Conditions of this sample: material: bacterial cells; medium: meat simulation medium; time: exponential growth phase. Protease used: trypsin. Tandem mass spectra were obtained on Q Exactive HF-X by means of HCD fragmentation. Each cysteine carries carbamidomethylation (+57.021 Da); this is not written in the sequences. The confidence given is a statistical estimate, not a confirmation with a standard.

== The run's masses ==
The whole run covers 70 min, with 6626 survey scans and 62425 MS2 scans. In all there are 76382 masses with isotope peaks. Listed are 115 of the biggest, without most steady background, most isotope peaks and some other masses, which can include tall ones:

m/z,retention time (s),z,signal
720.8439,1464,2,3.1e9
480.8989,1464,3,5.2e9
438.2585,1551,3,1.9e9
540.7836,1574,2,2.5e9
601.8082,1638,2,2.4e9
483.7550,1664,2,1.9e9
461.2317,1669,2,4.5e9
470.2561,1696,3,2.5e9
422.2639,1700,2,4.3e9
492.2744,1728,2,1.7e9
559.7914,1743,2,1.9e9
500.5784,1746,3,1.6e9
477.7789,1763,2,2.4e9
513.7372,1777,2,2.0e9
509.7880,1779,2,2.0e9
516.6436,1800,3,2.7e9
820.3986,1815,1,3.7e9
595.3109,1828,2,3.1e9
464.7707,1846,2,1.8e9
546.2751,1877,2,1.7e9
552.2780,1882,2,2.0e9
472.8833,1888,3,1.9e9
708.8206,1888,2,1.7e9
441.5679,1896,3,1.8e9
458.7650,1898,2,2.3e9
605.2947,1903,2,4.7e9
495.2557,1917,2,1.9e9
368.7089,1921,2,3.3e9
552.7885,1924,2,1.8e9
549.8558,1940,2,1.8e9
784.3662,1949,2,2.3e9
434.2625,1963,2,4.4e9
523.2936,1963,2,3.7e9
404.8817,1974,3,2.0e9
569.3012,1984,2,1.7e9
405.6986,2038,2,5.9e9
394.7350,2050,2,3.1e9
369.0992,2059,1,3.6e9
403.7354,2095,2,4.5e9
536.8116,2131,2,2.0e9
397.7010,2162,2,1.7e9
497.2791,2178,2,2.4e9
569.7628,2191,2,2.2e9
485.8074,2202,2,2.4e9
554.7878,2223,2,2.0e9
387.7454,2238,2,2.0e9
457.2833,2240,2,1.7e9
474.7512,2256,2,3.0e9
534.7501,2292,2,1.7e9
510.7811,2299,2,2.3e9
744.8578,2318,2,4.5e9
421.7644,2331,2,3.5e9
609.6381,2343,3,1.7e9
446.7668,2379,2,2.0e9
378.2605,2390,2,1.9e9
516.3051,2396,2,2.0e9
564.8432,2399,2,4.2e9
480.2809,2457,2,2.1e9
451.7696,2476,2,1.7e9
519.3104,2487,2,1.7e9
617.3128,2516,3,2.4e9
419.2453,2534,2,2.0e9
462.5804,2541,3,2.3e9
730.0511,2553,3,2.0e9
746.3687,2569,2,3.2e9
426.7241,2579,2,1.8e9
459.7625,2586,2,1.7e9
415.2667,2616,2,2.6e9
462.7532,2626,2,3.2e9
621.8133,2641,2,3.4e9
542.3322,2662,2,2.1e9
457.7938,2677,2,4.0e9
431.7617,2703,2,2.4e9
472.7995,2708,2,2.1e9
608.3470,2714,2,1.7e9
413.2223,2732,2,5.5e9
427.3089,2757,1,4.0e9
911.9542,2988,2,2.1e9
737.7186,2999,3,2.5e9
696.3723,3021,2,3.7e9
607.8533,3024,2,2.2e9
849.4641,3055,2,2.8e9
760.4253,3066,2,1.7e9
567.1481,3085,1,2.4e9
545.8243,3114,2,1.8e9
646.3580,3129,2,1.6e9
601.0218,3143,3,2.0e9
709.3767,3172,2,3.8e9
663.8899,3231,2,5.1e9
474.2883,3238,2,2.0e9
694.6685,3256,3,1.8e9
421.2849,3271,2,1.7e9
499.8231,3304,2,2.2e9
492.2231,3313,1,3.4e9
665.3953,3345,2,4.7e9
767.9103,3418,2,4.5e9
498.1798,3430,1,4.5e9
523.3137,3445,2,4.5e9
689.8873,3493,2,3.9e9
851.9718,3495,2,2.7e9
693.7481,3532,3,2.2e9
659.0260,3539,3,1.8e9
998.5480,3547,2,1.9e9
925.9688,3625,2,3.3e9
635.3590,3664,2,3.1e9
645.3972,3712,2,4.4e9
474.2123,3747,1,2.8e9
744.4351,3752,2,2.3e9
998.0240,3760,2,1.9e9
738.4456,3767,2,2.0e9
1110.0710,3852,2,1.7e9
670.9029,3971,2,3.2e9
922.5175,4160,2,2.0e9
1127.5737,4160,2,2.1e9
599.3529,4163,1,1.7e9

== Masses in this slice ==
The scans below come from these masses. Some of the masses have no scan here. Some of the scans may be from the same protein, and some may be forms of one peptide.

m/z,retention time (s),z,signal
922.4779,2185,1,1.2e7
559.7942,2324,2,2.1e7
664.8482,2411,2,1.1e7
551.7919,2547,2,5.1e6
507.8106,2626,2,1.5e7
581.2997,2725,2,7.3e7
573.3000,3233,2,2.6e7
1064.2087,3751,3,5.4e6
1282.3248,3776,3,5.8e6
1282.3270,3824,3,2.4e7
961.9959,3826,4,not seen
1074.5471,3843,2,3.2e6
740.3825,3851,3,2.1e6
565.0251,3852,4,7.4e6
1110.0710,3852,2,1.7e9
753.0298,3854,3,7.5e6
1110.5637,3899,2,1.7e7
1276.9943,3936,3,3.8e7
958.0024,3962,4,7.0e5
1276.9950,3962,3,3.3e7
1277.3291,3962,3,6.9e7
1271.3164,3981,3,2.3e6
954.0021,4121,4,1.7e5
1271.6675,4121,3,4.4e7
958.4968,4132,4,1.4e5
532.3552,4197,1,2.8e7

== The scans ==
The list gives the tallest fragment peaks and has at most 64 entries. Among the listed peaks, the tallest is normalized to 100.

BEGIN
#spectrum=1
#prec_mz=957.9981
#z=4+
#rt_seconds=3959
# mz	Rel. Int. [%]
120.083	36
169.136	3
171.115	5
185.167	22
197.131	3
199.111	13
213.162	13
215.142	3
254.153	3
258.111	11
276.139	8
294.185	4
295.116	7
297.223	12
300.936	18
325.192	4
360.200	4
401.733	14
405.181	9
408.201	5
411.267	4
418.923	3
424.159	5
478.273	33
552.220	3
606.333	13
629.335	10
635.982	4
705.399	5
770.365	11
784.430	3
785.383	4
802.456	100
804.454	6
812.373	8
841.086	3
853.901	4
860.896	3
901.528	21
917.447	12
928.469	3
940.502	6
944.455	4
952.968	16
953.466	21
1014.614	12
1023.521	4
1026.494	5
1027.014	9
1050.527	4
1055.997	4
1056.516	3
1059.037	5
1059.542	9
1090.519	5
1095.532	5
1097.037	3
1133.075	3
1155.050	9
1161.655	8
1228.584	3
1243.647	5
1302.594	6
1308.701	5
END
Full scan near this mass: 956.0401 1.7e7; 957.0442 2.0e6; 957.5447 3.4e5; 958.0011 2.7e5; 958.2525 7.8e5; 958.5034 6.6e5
Peak assignments:
802.46 → y8
120.08 → Imm-F
478.27 → y4
185.17 → a2
901.53 → y9
401.73 → y8^2
606.33 → y6
199.11 → int. PT
213.16 → b2
1014.61 → y10
258.11 → int. QE
405.18 → int. FQE
1059.54 → b21^2+i
276.14 → int. FQ
1161.66 → y11
295.12 → int. FM(ox)
940.50 → y17-NH3^2
1059.04 → b21^2
408.20 → int. FM(ox)I
424.16 → int. EFM(ox)
171.12 → int. PT-CO
705.40 → y7
1308.70 → y12
360.20 → int. M(ox)IV
1023.52 → b20^2
325.19 → int. PVGA
294.19 → y2
1050.53 → b21-NH3^2
411.27 → b4
254.15 → int. PVG
197.13 → int. VP
169.14 → int. VP-CO
552.22 → int. QEFM(ox)
Best match: VLPTPMMNIINGGSHSDAPIAFQEFM(ox)IVPVGAPSFK (probable)
From: Enolase (eno, A0AAW9JYH5)

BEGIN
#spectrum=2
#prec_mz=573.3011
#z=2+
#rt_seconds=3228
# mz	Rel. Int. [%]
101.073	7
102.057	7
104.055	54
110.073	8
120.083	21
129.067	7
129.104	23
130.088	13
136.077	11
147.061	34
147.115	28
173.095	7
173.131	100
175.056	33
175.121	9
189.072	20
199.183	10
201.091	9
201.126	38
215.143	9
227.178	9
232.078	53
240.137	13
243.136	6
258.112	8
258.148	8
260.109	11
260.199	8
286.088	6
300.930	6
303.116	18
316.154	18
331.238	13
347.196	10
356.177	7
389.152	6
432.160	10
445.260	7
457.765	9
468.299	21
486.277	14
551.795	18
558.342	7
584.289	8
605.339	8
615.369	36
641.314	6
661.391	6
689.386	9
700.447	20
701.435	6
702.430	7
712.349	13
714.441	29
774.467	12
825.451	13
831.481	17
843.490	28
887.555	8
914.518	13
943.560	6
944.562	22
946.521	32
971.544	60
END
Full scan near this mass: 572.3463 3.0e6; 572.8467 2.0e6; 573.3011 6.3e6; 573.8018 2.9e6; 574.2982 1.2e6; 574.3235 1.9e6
Peak assignments:
971.54 → y9
104.06 → Imm-M
232.08 → b2
615.37 → y5
147.06 → a1
175.06 → b1
714.44 → y6
843.49 → y7
147.12 → y1
129.10 → y1-H2O
468.30 → y4
120.08 → Imm-F
303.12 → b3
486.28 → y9^2
331.24 → y3
914.52 → y8
130.09 → y1-NH3
432.16 → b4
457.77 → y8^2
201.09 → int. AE
260.20 → y2
110.07 → Imm-H
258.11 → int. GAE
101.07 → int. GA-CO
173.10 → int. AE-CO
129.07 → int. GA
102.06 → Imm-E
356.18 → int. FHA
Best match: (carb)-MGAEVFHALK (probable)
From: Enolase (eno, A0AAW9JYH5)

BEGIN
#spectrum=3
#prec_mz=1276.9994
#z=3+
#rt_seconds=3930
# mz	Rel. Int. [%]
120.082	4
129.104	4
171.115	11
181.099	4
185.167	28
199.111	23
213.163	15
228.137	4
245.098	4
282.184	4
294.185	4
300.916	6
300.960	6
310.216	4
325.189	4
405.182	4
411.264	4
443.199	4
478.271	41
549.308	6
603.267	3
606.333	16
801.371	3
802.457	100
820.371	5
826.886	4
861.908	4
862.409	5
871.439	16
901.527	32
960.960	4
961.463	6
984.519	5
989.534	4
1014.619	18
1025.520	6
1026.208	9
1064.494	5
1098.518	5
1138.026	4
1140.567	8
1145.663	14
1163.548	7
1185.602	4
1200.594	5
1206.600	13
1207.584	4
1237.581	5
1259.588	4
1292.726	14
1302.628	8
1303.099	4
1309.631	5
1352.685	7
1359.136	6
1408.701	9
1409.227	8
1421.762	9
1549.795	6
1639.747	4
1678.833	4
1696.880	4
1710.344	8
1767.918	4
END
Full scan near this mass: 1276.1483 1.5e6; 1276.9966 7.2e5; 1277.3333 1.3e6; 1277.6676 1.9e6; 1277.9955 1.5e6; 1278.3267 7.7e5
Peak assignments:
802.46 → y8
478.27 → y4
901.53 → y9
185.17 → a2
199.11 → int. PT
1014.62 → y10
606.33 → y6
213.16 → b2
1145.66 → y11
1292.73 → y12
171.12 → int. PT-CO
1408.70 → y27^2
1421.76 → y13
1140.57 → b22^2
549.31 → y5
1549.80 → y14
325.19 → int. PVGA
294.19 → y2
405.18 → int. FQE
245.10 → int. PM(ox)
1696.88 → y15
989.53 → y18^2
228.14 → int. NI
443.20 → int. PTPM(ox)
282.18 → int. API
310.22 → b3
411.26 → b4
1185.60 → y22-H2O^2
1767.92 → y16
129.10 → y1-H2O
181.10 → int. PT-H2O
120.08 → Imm-F
603.27 → int. PM(ox)MNI
Best match: VLPTPM(ox)MNIINGGSHSDAPIAFQEFMIVPVGAPSFK (possible); else VLPTPMM(ox)NIINGGSHSDAPIAFQEFMIVPVGAPSFK (possible)
Same sequence; the site is what is uncertain.
From: Enolase (eno, A0AAW9JYH5)

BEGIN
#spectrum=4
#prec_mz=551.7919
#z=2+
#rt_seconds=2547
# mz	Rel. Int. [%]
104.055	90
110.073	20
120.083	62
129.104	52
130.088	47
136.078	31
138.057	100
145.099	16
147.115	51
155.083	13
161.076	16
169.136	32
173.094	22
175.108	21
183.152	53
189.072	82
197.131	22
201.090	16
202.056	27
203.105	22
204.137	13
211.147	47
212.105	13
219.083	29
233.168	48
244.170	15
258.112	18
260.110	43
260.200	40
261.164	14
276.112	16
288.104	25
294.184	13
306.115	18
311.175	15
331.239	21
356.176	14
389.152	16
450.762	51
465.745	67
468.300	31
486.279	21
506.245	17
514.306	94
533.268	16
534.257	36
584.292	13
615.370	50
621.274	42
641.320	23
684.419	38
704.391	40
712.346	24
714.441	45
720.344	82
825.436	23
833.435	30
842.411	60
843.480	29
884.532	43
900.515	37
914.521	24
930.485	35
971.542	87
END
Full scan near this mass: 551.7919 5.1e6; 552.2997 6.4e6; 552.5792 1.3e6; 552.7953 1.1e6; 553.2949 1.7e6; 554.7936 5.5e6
Compared with scan 2, the neutral mass is about 43.02 Da lighter. The peaks in common include scan 2's y3, y4, y5, y6, y7, y8, y9 and y9^2. Moved by the same mass: scan 2's b4 to 389.15.
Peak assignments:
104.06 → Imm-M
971.54 → y9
189.07 → b2
120.08 → Imm-F
129.10 → y1-H2O
147.12 → y1
615.37 → y5
130.09 → y1-NH3
714.44 → y6
260.11 → b3
260.20 → y2
468.30 → y4
843.48 → y7
914.52 → y8
331.24 → y3
486.28 → y9^2
110.07 → Imm-H
258.11 → int. GAE
389.15 → b4
161.08 → a2
356.18 → int. FHA
Best match: MGAEVFHALK (probable)
From: Enolase (eno, A0AAW9JYH5)

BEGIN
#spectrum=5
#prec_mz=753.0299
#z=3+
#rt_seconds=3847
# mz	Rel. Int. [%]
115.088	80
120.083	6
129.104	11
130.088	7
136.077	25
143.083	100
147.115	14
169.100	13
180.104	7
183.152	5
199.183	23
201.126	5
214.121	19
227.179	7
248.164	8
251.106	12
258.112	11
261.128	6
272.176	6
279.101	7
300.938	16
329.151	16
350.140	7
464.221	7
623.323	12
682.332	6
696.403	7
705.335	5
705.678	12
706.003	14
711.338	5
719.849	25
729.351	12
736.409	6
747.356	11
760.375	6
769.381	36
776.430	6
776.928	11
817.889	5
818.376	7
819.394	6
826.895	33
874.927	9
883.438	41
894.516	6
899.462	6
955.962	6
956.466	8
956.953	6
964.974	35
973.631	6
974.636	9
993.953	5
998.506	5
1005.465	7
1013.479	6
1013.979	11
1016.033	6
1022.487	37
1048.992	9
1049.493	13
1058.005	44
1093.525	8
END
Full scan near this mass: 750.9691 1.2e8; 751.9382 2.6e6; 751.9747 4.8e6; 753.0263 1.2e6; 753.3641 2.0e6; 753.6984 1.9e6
Peak assignments: none made
Best match: no confident match

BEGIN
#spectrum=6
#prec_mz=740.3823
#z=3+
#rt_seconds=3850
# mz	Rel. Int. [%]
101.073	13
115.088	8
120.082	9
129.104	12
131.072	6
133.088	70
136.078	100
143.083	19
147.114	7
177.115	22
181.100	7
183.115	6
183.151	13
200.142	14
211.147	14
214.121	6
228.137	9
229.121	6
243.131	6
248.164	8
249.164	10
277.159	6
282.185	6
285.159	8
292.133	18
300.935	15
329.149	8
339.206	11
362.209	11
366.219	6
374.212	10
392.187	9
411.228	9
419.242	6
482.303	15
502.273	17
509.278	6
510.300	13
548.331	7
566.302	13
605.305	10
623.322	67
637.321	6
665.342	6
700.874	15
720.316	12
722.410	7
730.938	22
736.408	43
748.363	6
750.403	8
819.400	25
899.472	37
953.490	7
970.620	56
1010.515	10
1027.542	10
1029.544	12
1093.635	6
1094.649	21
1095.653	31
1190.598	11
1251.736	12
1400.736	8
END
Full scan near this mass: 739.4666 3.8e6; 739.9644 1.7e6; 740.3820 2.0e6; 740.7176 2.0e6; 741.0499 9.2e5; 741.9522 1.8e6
Peak assignments:
136.08 → Imm-Y
623.32 → y6
736.41 → y7
899.47 → y8
819.40 → b8
143.08 → b2
292.13 → int. YQ
502.27 → int. PLYQ
700.87 → y12^2
211.15 → int. PL
566.30 → y5
183.15 → int. PL-CO
101.07 → Imm-Q
1029.54 → b10
129.10 → y1-H2O
362.21 → y3
1190.60 → y10
249.16 → int. YL-CO
605.31 → y6-H2O
1010.52 → y9-NH3
1027.54 → y9
374.21 → int. PLY
228.14 → int. LGG
120.08 → Imm-F
392.19 → int. DYL
329.15 → b4
115.09 → a2
248.16 → y2
750.40 → y13^2
1400.74 → y12
147.11 → y1
214.12 → b3
277.16 → int. YL
229.12 → int. LD
509.28 → y4
Best match: AAADYLDVPLYQYLGGFNTK (confident)
From: Enolase (eno, A0AAW9JYH5)

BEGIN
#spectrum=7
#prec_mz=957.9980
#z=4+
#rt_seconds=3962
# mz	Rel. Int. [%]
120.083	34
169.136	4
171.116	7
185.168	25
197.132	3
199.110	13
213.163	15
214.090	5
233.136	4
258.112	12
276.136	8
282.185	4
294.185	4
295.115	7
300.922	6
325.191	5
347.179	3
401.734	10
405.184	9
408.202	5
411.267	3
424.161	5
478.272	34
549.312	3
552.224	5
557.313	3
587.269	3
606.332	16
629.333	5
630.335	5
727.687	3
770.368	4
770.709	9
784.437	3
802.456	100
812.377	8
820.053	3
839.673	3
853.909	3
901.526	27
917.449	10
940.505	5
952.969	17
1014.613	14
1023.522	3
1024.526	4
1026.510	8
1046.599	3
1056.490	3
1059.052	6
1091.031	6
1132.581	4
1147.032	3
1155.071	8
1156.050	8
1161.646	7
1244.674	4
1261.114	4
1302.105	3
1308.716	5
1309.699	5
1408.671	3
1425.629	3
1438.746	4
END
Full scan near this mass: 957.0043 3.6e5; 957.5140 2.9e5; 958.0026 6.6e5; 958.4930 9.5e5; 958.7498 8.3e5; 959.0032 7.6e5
Same precursor as scan 1 and at about the same time. The peaks in common include that scan's y4, y6, y8, y8^2, y9, y10, y11 and y12.
Peak assignments:
802.46 → y8
120.08 → Imm-F
478.27 → y4
901.53 → y9
185.17 → a2
606.33 → y6
213.16 → b2
1014.61 → y10
199.11 → int. PT
258.11 → int. QE
401.73 → y8^2
405.18 → int. FQE
276.14 → int. FQ
1161.65 → y11
295.12 → int. FM(ox)
171.12 → int. PT-CO
1059.05 → b21^2
408.20 → int. FM(ox)I
424.16 → int. EFM(ox)
940.51 → y17-NH3^2
325.19 → int. PVGA
552.22 → int. QEFM(ox)
1308.72 → y12
169.14 → int. VP-CO
282.19 → int. API
1132.58 → b22^2
294.19 → y2
197.13 → int. VP
411.27 → b4
347.18 → int. AFQ
557.31 → int. PIAFQ
1023.52 → b20^2
549.31 → y5
784.44 → y8-H2O
Best match: VLPTPMMNIINGGSHSDAPIAFQEFM(ox)IVPVGAPSFK (probable)
From: Enolase (eno, A0AAW9JYH5)

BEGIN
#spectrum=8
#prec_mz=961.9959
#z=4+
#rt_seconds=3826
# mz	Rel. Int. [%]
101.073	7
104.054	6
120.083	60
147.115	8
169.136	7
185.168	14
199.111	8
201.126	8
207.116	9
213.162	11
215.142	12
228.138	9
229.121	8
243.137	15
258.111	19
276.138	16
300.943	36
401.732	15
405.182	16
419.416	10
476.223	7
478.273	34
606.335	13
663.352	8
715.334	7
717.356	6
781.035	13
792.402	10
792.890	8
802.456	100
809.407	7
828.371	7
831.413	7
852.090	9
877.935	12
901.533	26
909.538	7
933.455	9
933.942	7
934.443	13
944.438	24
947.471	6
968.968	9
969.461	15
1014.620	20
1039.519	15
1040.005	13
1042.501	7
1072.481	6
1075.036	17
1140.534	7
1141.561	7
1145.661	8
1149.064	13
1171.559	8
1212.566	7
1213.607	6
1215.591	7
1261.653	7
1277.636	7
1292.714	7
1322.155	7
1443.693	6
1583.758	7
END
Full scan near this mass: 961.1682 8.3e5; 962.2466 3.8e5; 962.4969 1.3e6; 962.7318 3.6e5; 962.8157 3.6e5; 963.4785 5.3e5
Compared with scan 1, the neutral mass is about 15.99 Da heavier. The peaks in common include scan 1's b2, y4, y6, y8, y8^2, y9 and y10.
Peak assignments:
802.46 → y8
120.08 → Imm-F
478.27 → y4
901.53 → y9
1014.62 → y10
1075.04 → b21^2
405.18 → int. FQE
1039.52 → b20^2
401.73 → y8^2
185.17 → a2
934.44 → b18^2
606.34 → y6
213.16 → b2
228.14 → int. VGA
1145.66 → y11
147.12 → y1
101.07 → Imm-Q
1292.71 → y12
476.22 → int. AFQE
104.05 → Imm-M
Best match: VLPTPM(ox)M(ox)NIINGGSHSDAPIAFQEFMIVPVGAPSFK (probable)
From: Enolase (eno, A0AAW9JYH5)

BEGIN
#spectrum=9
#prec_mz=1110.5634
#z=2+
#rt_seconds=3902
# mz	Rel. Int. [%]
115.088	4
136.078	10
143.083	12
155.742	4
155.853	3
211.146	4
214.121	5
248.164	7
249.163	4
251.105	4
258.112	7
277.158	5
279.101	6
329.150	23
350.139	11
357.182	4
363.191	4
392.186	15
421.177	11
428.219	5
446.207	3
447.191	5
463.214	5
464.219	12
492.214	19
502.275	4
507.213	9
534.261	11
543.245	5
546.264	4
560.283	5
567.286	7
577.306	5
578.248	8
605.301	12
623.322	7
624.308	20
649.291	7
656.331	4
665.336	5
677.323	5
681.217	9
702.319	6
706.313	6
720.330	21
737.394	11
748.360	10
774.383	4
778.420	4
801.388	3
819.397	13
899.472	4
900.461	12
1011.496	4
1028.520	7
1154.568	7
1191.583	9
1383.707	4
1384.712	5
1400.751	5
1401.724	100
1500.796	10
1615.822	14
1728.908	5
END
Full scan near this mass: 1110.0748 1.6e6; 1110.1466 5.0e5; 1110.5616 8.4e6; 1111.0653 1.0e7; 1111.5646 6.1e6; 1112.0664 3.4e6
Relative to scan 6, this peptide measures about 0.99 Da heavier. The peaks in common include scan 6's b2, b3, b4, b8 and y2. Shifted by that mass: that scan's y3 to 363.19, y5 to 567.29, y6 to 624.31, y7 to 737.39, y8 to 900.46.
Peak assignments:
1401.72 → y12
329.15 → b4
720.33 → b7
624.31 → y6
492.21 → b5
392.19 → int. DYL
1615.82 → y14
819.40 → b8
464.22 → a5
900.46 → y8
605.30 → b6
143.08 → b2
350.14 → int. ADY
421.18 → int. AADY
737.39 → y7
1500.80 → y13
136.08 → Imm-Y
1191.58 → y10
507.21 → int. DYLD
1028.52 → y9
258.11 → int. AAD
567.29 → y5
248.16 → y2
279.10 → int. DY
702.32 → b7-H2O
277.16 → int. YL
1728.91 → y15
214.12 → b3
1384.71 → y12-H2O+i
665.34 → int. PLYQY
577.31 → a6
1011.50 → y9-NH3
502.28 → int. PLYQ
778.42 → int. PLYQYL
211.15 → int. PL
115.09 → a2
363.19 → y3
1383.71 → y12-H2O
249.16 → int. YL-CO
251.11 → int. DY-CO
801.39 → b8-H2O
Best match: AAADYLDVPLYQYLGGFN(deam)TK (confident)
From: Enolase (eno, A0AAW9JYH5)

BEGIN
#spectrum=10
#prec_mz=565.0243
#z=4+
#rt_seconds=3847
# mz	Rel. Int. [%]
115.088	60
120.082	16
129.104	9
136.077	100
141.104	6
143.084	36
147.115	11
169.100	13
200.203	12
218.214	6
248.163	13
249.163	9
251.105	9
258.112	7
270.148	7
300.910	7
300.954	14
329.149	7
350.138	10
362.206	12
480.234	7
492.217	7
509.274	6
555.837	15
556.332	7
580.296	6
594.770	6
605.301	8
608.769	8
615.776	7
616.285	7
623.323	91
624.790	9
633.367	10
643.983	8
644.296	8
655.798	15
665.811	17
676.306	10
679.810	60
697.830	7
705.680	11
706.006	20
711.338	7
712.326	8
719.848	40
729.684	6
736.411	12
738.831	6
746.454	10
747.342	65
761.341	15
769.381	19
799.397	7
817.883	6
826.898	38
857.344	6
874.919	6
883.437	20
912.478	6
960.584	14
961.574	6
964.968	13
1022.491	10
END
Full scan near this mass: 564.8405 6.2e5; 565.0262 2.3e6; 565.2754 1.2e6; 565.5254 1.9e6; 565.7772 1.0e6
Against scan 6, this peptide measures about 37.94 Da heavier. Recurring here: scan 6's b2, b4, y1, y2, y3, y4, y6 and y7. Shifted by that mass: scan 6's b8 to 857.34.
Peak assignments:
136.08 → Imm-Y
623.32 → y6
115.09 → a2
826.90 → y14^2
143.08 → b2
883.44 → y15^2
120.08 → Imm-F
964.97 → y16^2
248.16 → y2
736.41 → y7
362.21 → y3
147.12 → y1
1022.49 → y17^2
350.14 → int. ADY
129.10 → y1-H2O
605.30 → b6
258.11 → int. AAD
492.22 → b5
329.15 → b4
509.27 → y4
857.34 → b8
817.88 → y14-H2O^2
874.92 → y15-NH3^2
Best match: AAADYLDVPLYQYLGGFNTK plus a calcium ion in place of two protons (+37.947 Da), site not determined (probable)
From: Enolase (eno, A0AAW9JYH5)

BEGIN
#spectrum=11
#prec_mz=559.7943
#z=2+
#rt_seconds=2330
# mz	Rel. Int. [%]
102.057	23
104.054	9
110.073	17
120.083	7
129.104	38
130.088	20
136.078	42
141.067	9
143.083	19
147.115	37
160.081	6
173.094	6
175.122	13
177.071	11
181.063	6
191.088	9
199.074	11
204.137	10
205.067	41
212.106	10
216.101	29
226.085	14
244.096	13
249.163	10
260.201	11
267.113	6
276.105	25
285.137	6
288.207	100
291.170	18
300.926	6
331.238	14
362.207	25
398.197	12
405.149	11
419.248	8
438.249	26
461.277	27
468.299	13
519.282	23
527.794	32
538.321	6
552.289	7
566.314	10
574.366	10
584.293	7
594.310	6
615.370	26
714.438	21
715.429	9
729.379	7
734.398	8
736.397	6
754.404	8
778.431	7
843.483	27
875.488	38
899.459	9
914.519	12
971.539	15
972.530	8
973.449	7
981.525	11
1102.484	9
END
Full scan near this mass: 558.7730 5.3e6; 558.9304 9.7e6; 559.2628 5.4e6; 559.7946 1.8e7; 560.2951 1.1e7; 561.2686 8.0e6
Compared with scan 4, this peptide measures about 16.00 Da heavier. Shared peaks include that scan's y2, y3, y4, y5, y6, y7, y8 and y9. Shifted by that mass: that scan's b4 to 405.15.
Peak assignments:
205.07 → b2
129.10 → y1-H2O
147.12 → y1
527.79 → prec-CH4SO^2
843.48 → y7
615.37 → y5
276.11 → b3
102.06 → Imm-E
714.44 → y6
130.09 → y1-NH3
110.07 → Imm-H
971.54 → y9
331.24 → y3
468.30 → y4
914.52 → y8
260.20 → y2
177.07 → a2
405.15 → b4
212.11 → b3-CH4SO
104.05 → Imm-M
141.07 → b2-CH4SO
120.08 → Imm-F
Best match: M(ox)GAEVFHALK (confident)
From: Enolase (eno, A0AAW9JYH5)

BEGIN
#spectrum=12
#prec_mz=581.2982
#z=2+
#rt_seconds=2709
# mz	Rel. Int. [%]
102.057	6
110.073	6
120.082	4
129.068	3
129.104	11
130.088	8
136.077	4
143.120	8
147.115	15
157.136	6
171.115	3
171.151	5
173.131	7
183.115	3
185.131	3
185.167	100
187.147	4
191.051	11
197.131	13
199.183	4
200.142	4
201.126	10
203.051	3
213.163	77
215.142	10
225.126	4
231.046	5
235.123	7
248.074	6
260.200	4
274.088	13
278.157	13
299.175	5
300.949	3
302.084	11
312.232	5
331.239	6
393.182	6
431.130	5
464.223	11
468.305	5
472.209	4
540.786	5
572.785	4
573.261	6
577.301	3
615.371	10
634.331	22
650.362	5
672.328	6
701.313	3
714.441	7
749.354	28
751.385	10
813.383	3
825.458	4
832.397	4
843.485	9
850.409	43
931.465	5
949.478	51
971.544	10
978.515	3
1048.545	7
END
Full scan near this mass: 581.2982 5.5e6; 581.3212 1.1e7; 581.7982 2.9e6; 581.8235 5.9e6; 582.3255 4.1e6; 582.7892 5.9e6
Peak assignments:
147.12 → y1
191.05 → b1
129.10 → y1-H2O
615.37 → y5
971.54 → y9
843.49 → y7
130.09 → y1-NH3
714.44 → y6
110.07 → Imm-H
102.06 → Imm-E
248.07 → b2
331.24 → y3
468.31 → y4
572.79 → prec-NH3^2
260.20 → y2
120.08 → Imm-F
Best match: (carb)-M(ox)GAEVFHALK (possible)
From: Enolase (eno, A0AAW9JYH5), if the peptide is right

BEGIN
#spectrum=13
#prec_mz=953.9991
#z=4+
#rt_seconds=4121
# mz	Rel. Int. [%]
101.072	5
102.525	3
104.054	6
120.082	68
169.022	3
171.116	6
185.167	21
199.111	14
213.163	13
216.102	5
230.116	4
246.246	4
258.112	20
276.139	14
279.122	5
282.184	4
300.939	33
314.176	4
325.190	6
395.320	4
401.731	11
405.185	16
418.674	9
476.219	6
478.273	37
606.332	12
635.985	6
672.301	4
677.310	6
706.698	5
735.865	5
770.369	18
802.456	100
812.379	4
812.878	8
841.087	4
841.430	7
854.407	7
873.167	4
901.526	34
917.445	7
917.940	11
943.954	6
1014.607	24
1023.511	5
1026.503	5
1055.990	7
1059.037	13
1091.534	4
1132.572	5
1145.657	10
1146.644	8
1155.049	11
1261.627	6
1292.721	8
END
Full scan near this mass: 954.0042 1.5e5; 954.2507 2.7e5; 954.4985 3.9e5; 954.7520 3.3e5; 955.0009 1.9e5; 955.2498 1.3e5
Relative to scan 7, this peptide measures about 16.00 Da lighter. Shared peaks include scan 7's b21^2, b22^2, y4, y6, y8, y8^2, y9 and y10. Shifted by that mass: scan 7's y11 to 1145.66, y12 to 1292.72.
Peak assignments:
802.46 → y8
120.08 → Imm-F
478.27 → y4
901.53 → y9
1014.61 → y10
185.17 → a2
258.11 → int. QE
405.19 → int. FQE
276.14 → int. FQ
199.11 → int. PT
213.16 → b2
1059.04 → b21^2
606.33 → y6
401.73 → y8^2
1145.66 → y11
1292.72 → y12
104.05 → Imm-M
171.12 → int. PT-CO
325.19 → int. PVGA
476.22 → int. AFQE
1023.51 → b20^2
1132.57 → b22^2
101.07 → Imm-Q
279.12 → int. FM
282.18 → int. API
230.12 → int. QE-CO
Best match: VLPTPMMNIINGGSHSDAPIAFQEFMIVPVGAPSFK (probable)
From: Enolase (eno, A0AAW9JYH5)

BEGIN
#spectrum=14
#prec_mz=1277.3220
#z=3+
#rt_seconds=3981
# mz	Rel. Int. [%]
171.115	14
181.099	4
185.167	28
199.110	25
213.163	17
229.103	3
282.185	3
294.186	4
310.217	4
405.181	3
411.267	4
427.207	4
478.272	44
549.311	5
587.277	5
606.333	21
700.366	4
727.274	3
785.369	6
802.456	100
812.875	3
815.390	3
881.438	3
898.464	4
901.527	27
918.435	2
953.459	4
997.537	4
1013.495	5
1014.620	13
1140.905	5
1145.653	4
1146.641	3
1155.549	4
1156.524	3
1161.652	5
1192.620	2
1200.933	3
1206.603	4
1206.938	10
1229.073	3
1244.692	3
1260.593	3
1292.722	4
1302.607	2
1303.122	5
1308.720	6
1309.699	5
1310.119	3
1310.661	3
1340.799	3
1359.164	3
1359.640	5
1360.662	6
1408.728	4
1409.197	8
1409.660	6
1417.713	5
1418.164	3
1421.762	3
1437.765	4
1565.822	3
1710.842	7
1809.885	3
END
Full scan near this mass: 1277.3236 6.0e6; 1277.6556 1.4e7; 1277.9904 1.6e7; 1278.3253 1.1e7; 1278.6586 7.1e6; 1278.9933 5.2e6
Relative to scan 1, the neutral mass is about 0.98 Da heavier. The peaks in common include scan 1's y2, y4, y6, y8, y9, y10, y11 and y12.
Peak assignments:
802.46 → y8
478.27 → y4
185.17 → a2
901.53 → y9
199.11 → int. PT
606.33 → y6
213.16 → b2
171.12 → int. PT-CO
1014.62 → y10
1206.94 → y34^3+i
1308.72 → y12
1360.66 → y26^2
587.28 → int. PMMNI
549.31 → y5
1161.65 → y11
181.10 → int. PT-H2O
1206.60 → y34^3
1437.77 → y13
997.54 → b9
411.27 → b4
310.22 → b3
700.37 → int. PMMNII
294.19 → y2
427.21 → int. PTPM
229.10 → int. PM
405.18 → int. FQE
282.19 → int. API
1565.82 → y14
Best match: VLPTPMMNIIN(deam)GGSHSDAPIAFQEFM(ox)IVPVGAPSFK (likely)
From: Enolase (eno, A0AAW9JYH5), if the peptide is right

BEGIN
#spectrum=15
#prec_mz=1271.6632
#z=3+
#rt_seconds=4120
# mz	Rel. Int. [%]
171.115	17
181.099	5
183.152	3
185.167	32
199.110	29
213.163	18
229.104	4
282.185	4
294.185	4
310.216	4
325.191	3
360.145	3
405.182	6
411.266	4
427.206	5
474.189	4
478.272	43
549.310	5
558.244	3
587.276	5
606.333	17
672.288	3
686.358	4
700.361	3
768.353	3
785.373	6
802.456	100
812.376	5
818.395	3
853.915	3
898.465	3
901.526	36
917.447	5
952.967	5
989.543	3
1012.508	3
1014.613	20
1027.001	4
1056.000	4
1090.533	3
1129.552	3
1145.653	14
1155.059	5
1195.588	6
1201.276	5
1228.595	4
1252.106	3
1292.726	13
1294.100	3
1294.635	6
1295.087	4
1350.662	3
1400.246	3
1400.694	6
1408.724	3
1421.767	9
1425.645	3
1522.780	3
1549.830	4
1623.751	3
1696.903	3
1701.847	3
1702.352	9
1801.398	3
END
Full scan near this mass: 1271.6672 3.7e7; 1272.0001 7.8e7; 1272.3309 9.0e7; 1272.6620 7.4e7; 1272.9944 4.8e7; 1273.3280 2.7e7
Same neutral mass as scan 13, in a different charge state and at about the same time. The peaks in common include scan 13's b2, y4, y6, y8, y9, y10, y11 and y12.
Peak assignments:
802.46 → y8
478.27 → y4
901.53 → y9
185.17 → a2
199.11 → int. PT
1014.61 → y10
213.16 → b2
606.33 → y6
171.12 → int. PT-CO
1145.65 → y11
1292.73 → y12
1421.77 → y13
1702.35 → y32^2+i
405.18 → int. FQE
181.10 → int. PT-H2O
587.28 → int. PMMNI
427.21 → int. PTPM
549.31 → y5
1549.83 → y14
411.27 → b4
282.19 → int. API
474.19 → int. PMMN
310.22 → b3
229.10 → int. PM
294.19 → y2
686.36 → int. PIAFQE
360.15 → int. PMM
1696.90 → y15
989.54 → y18^2
1408.72 → y27^2
700.36 → int. PMMNII
1701.85 → y32^2
325.19 → int. PVGA
Best match: VLPTPMMNIINGGSHSDAPIAFQEFMIVPVGAPSFK (probable)
From: Enolase (eno, A0AAW9JYH5)

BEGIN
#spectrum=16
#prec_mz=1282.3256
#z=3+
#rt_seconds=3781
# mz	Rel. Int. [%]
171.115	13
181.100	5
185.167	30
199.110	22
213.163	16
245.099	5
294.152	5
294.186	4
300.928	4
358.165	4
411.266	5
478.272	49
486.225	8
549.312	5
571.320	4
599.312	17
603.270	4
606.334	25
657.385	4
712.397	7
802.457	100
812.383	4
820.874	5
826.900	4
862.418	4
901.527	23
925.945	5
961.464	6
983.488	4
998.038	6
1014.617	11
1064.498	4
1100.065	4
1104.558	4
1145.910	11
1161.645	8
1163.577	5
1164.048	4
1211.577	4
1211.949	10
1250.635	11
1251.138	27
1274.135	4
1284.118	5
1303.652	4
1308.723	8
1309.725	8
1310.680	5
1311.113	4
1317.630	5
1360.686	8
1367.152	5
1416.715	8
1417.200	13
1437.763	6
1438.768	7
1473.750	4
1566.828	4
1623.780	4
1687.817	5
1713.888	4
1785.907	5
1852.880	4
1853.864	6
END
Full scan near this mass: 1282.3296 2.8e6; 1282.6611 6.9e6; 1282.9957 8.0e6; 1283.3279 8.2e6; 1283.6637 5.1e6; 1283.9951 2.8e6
Peak assignments:
802.46 → y8
478.27 → y4
185.17 → a2
606.33 → y6
901.53 → y9
199.11 → int. PT
213.16 → b2
171.12 → int. PT-CO
1014.62 → y10
1161.65 → y11
1309.73 → y12+i
1308.72 → y12
1416.72 → y27^2
1438.77 → y13+i
1437.76 → y13
245.10 → int. PM(ox)
549.31 → y5
181.10 → int. PT-H2O
411.27 → b4
294.19 → y2
603.27 → int. PM(ox)MNI
Best match: VLPTPM(ox)MNIINGGSHSDAPIAFQEFM(ox)IVPVGAPSFK (possible); else VLPTPMM(ox)NIINGGSHSDAPIAFQEFM(ox)IVPVGAPSFK (possible)
Same sequence; the site is what is uncertain.
From: Enolase (eno, A0AAW9JYH5)

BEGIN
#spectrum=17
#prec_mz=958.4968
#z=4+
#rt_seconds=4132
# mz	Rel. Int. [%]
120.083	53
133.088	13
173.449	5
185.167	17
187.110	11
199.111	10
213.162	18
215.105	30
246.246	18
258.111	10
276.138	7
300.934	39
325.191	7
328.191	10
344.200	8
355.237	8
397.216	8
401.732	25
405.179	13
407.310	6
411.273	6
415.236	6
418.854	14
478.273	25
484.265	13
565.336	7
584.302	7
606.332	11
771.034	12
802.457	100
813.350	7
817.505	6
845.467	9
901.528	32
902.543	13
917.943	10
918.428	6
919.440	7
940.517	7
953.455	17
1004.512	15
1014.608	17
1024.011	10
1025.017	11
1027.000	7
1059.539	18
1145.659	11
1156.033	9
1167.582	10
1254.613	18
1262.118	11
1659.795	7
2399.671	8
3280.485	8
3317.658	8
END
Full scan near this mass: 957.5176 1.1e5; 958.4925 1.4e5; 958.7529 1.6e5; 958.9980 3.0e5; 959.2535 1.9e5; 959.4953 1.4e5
Peak assignments:
802.46 → y8
120.08 → Imm-F
901.53 → y9
401.73 → y8^2
478.27 → y4
213.16 → b2
1014.61 → y10
185.17 → a2
405.18 → int. FQE
606.33 → y6
1145.66 → y11
917.94 → b18-H2O^2
199.11 → int. PT
258.11 → int. QE
397.22 → int. DAPI
344.20 → y7-H2O^2
325.19 → int. PVGA
276.14 → int. FQ
918.43 → b18-NH3^2
Best match: VLPTPM(ox)MNIIN(deam)GGSHSDAPIAFQEFMIVPVGAPSFK isolated at M+1 (unlikely); else VLPTPMM(ox)NIINGGSHSDAPIAFQEFMIVPVGAPSFK isolated at M+2 (unlikely); else VLPTPM(ox)MNIINGGSHSDAPIAFQEFMIVPVGAPSFK isolated at M+2 (unlikely); else VLPTPM(ox)MN(deam)IINGGSHSDAPIAFQEFMIVPVGAPSFK isolated at M+1 (unlikely)
From: Enolase (eno, A0AAW9JYH5), if the peptide is right

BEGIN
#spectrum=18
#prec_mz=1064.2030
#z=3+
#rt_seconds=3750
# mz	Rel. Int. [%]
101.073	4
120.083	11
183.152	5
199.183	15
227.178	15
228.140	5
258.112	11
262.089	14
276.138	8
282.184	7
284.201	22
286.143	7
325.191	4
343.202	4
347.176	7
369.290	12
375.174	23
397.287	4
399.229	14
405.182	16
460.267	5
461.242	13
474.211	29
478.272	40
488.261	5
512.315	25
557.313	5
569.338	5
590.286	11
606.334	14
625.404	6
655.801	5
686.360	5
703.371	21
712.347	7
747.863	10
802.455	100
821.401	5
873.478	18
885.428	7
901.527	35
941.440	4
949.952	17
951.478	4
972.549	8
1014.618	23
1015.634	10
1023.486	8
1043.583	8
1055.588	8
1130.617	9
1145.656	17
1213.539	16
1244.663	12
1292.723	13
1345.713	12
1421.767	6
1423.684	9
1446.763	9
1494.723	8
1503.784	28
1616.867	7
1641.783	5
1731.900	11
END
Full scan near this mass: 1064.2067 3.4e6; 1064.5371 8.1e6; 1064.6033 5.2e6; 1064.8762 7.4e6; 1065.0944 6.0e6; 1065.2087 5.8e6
Against scan 7, the neutral mass is about 638.38 Da lighter. Shared peaks include scan 7's y4, y6, y8, y9 and y10.
Peak assignments:
802.46 → y8
478.27 → y4
901.53 → y9
1014.62 → y10
375.17 → b3
949.95 → b18^2
1145.66 → y11
1213.54 → b12
405.18 → int. FQE
227.18 → int. II
199.18 → int. II-CO
606.33 → y6
262.09 → b2
461.24 → y4-NH3
1292.72 → y12
258.11 → int. QE
120.08 → Imm-F
747.86 → b15^2
1423.68 → b14
1023.49 → b19^2
1494.72 → b15
276.14 → int. FQ
347.18 → a3
885.43 → b17^2
282.18 → int. API
712.35 → b14^2
1421.77 → y13
488.26 → b4
1641.78 → b16
821.40 → b16^2
557.31 → int. PIAFQ
655.80 → b13^2
460.27 → a4
686.36 → int. PIAFQE
101.07 → Imm-Q
325.19 → int. PVGA
941.44 → b18-NH3^2
Best match: M(ox)NIINGGSHSDAPIAFQEFMIVPVGAPSFK (confident)
From: Enolase (eno, A0AAW9JYH5)

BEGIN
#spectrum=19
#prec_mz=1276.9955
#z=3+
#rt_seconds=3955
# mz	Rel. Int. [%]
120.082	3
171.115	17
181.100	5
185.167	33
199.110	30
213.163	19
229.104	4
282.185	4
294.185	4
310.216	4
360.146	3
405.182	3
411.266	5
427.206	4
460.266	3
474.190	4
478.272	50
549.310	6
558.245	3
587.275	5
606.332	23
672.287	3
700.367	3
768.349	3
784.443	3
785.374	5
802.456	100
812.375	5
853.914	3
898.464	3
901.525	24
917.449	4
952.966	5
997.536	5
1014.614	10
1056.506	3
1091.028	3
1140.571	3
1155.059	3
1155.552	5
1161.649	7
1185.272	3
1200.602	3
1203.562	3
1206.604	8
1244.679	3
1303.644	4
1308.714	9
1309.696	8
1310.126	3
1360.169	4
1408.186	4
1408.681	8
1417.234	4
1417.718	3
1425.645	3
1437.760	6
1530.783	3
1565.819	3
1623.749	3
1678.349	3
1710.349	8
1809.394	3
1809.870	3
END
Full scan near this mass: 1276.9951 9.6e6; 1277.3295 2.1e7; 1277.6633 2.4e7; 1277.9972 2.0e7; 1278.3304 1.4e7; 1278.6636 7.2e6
The same neutral mass as scan 1, at another charge and at about the same time. Shared peaks include that scan's y2, y4, y6, y8, y9, y10, y11 and y12.
Peak assignments:
802.46 → y8
478.27 → y4
185.17 → a2
199.11 → int. PT
901.53 → y9
606.33 → y6
213.16 → b2
171.12 → int. PT-CO
1014.61 → y10
1308.71 → y12
1408.68 → b26^2+i
1161.65 → y11
1437.76 → y13
549.31 → y5
587.28 → int. PMMNI
997.54 → b9
411.27 → b4
181.10 → int. PT-H2O
427.21 → int. PTPM
294.19 → y2
229.10 → int. PM
1408.19 → b26^2
1360.17 → y26^2
310.22 → b3
282.19 → int. API
474.19 → int. PMMN
1565.82 → y14
558.25 → int. PTPMM
360.15 → int. PMM
460.27 → y4-H2O
405.18 → int. FQE
120.08 → Imm-F
784.44 → y8-H2O
Best match: VLPTPMMNIINGGSHSDAPIAFQEFM(ox)IVPVGAPSFK (probable)
From: Enolase (eno, A0AAW9JYH5)

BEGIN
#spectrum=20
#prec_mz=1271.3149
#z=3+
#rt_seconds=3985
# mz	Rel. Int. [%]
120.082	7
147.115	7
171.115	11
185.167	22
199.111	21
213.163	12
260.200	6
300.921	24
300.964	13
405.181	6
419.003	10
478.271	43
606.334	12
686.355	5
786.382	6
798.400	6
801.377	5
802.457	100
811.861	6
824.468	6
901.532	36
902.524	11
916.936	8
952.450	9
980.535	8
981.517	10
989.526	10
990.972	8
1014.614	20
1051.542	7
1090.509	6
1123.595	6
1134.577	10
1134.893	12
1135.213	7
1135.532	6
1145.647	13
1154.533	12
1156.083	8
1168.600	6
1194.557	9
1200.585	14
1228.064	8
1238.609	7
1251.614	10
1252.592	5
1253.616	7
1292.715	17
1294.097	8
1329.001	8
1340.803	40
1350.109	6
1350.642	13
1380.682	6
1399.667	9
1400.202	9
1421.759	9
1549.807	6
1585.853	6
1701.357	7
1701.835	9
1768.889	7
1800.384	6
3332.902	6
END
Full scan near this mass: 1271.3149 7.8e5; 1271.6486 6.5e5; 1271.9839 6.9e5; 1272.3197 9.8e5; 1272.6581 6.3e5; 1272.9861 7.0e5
Peak assignments:
802.46 → y8
478.27 → y4
901.53 → y9
185.17 → a2
199.11 → int. PT
1014.61 → y10
1292.72 → y12
1145.65 → y11
606.33 → y6
213.16 → b2
171.12 → int. PT-CO
1251.61 → b24-H2O^2
989.53 → y18^2
1399.67 → b26^2
1400.20 → y27^2
1421.76 → y13
980.54 → y18-H2O^2
147.12 → y1
1701.36 → y32^2
120.08 → Imm-F
1800.38 → y34^2
786.38 → b7
1549.81 → y14
405.18 → int. FQE
686.36 → int. PIAFQE
Best match: VLPTPMM(ox)NIIN(-nh3)GGSHSDAPIAFQEFMIVPVGAPSFK (unlikely); else VLPTPM(ox)MNIIN(-nh3)GGSHSDAPIAFQEFMIVPVGAPSFK (unlikely)
Same sequence; the site is what is uncertain.
From: Enolase (eno, A0AAW9JYH5), if the peptide is right

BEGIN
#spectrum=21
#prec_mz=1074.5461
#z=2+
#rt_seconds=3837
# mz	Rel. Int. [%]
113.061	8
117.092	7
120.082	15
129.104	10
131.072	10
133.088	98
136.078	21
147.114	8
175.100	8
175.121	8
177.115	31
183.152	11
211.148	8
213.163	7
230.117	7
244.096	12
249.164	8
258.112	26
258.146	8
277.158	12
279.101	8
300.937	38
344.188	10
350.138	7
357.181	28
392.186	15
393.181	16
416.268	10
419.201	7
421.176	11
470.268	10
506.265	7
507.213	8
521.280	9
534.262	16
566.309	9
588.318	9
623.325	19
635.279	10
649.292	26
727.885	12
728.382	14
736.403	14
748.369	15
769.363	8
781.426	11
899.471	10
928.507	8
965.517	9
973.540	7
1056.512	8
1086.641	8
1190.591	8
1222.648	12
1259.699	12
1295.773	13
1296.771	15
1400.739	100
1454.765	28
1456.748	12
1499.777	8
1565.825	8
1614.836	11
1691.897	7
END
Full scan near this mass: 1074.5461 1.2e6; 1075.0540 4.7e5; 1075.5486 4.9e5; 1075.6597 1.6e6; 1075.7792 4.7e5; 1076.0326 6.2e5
Compared with scan 6, this peptide measures about 71.05 Da lighter. The peaks in common include that scan's y1, y5, y6, y7, y8, y10 and y12. Shifted by that mass: that scan's b8 to 748.37 (b7 here).
Peak assignments:
1400.74 → y12
649.29 → b6
258.11 → b3
136.08 → Imm-Y
623.33 → y6
393.18 → a4
534.26 → b5
120.08 → Imm-F
748.37 → b7
392.19 → int. DYL
736.40 → y7
1614.84 → y14
421.18 → b4
129.10 → y1-H2O
899.47 → y8
566.31 → y5
1190.59 → y10
507.21 → int. DYLD
147.11 → y1
230.12 → a3
350.14 → int. ADY
506.27 → a5
Best match: AADYLDVPLYQYLGGFNTK (confident)
From: Enolase (eno, A0AAW9JYH5)

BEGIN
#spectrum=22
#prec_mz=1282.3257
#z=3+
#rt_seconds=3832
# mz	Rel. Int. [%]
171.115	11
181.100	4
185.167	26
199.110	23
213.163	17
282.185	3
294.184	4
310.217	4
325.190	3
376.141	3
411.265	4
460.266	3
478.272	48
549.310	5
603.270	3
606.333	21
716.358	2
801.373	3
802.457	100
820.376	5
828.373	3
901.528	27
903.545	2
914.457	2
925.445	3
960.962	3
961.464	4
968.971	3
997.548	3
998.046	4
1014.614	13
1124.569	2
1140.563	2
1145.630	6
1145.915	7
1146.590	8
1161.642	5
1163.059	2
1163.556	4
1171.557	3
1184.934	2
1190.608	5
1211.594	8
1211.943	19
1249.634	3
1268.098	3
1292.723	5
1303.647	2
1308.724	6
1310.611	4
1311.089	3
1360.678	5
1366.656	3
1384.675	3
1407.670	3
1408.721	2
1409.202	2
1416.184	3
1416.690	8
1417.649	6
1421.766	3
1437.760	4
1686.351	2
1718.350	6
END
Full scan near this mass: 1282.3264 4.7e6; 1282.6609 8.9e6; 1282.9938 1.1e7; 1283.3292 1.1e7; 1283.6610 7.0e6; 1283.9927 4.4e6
Peak assignments:
802.46 → y8
478.27 → y4
901.53 → y9
185.17 → a2
199.11 → int. PT
606.33 → y6
213.16 → b2
1014.61 → y10
171.12 → int. PT-CO
1416.69 → b26^2+i
1308.72 → y12
549.31 → y5
1161.64 → y11
411.27 → b4
181.10 → int. PT-H2O
1437.76 → y13
998.05 → y18^2+i
294.18 → y2
310.22 → b3
1416.18 → b26^2
1407.67 → b26-NH3^2
603.27 → int. PMM(ox)NI
997.55 → y18^2
325.19 → int. PVGA
282.19 → int. API
460.27 → y4-H2O
376.14 → int. PMM(ox)
716.36 → int. PMM(ox)NII
1140.56 → b22^2
Best match: VLPTPMM(ox)NIINGGSHSDAPIAFQEFM(ox)IVPVGAPSFK (unlikely); else VLPTPM(ox)MNIINGGSHSDAPIAFQEFM(ox)IVPVGAPSFK (unlikely); else VLPTPM(ox)M(ox)NIINGGSHSDAPIAFQEFMIVPVGAPSFK (unlikely)
Same sequence; the site is what is uncertain.
From: Enolase (eno, A0AAW9JYH5)

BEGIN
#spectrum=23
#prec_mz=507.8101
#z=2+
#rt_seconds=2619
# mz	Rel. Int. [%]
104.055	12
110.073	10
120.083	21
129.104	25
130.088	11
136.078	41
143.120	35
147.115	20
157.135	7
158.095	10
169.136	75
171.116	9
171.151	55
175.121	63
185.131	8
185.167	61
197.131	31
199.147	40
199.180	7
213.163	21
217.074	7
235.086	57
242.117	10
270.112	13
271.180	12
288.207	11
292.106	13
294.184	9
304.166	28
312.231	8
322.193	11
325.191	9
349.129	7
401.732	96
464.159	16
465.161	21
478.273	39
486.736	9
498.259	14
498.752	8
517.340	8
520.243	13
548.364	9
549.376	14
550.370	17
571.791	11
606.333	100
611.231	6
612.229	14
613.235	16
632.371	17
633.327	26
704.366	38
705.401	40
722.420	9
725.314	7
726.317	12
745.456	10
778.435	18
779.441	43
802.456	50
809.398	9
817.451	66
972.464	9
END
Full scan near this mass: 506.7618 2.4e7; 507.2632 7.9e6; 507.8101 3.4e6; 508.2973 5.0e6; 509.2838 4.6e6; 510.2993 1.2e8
Compared with scan 13, this peptide measures about 2798.36 Da lighter. Shared peaks include that scan's y4, y6, y8 and y8^2.
Peak assignments:
606.33 → y6
401.73 → y8^2
185.17 → a2
802.46 → y8
705.40 → y7
478.27 → y4
129.10 → y1-H2O
213.16 → b2
120.08 → Imm-F
147.12 → y1
130.09 → y1-NH3
325.19 → int. PVGA
294.18 → y2
Best match: IVPVGAPSFK (confident)
From: Enolase (eno, A0AAW9JYH5)

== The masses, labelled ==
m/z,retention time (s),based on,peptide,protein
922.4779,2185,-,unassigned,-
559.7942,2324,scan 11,M(ox)GAEVFHALK,eno
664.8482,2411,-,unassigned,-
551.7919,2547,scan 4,MGAEVFHALK,eno
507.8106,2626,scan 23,IVPVGAPSFK,eno
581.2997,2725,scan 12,(carb)-M(ox)GAEVFHALK (only a guess),"eno, if the peptide is right"
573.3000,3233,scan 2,(carb)-MGAEVFHALK,eno
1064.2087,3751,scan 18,M(ox)NIINGGSHSDAPIAFQEFMIVPVGAPSFK,eno
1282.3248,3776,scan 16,VLPTPM(ox)MNIINGGSHSDAPIAFQEFM(ox)IVPVGAPSFK (site uncertain),eno
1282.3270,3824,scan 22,VLPTPMM(ox)NIINGGSHSDAPIAFQEFM(ox)IVPVGAPSFK (site uncertain),eno
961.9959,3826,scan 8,VLPTPM(ox)M(ox)NIINGGSHSDAPIAFQEFMIVPVGAPSFK,eno
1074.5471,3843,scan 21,AADYLDVPLYQYLGGFNTK,eno
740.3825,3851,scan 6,AAADYLDVPLYQYLGGFNTK,eno
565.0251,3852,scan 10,AAADYLDVPLYQYLGGFNTK + a calcium ion in place of two protons (+37.947 Da) (site open),eno
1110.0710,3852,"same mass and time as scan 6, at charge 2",AAADYLDVPLYQYLGGFNTK,eno
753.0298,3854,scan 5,unassigned,-
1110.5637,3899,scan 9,AAADYLDVPLYQYLGGFN(deam)TK,eno
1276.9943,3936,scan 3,VLPTPM(ox)MNIINGGSHSDAPIAFQEFMIVPVGAPSFK (site uncertain),eno
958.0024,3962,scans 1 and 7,VLPTPMMNIINGGSHSDAPIAFQEFM(ox)IVPVGAPSFK,eno
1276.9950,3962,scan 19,VLPTPMMNIINGGSHSDAPIAFQEFM(ox)IVPVGAPSFK,eno
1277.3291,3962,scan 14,VLPTPMMNIIN(deam)GGSHSDAPIAFQEFM(ox)IVPVGAPSFK (uncertain),"eno, if the peptide is right"
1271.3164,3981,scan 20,VLPTPMM(ox)NIIN(-nh3)GGSHSDAPIAFQEFMIVPVGAPSFK (only a guess),"eno, if the peptide is right"
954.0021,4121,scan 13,VLPTPMMNIINGGSHSDAPIAFQEFMIVPVGAPSFK,eno
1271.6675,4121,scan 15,VLPTPMMNIINGGSHSDAPIAFQEFMIVPVGAPSFK,eno
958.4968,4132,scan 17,VLPTPM(ox)MNIIN(deam)GGSHSDAPIAFQEFMIVPVGAPSFK isolated at M+1 (only a guess),"eno, if the peptide is right"
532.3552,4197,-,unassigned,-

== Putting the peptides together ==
- Scans 1, 2, 3, 4, 6, 7, 8, 9, 10, 11, 13, 15, 16, 18, 19, 21, 22 and 23: 6 peptides of Enolase (eno, A0AAW9JYH5). These scans cover residues 121-176 and 181-190 of its 434 residues. Scans 12, 14, 17 and 20 may belong here too.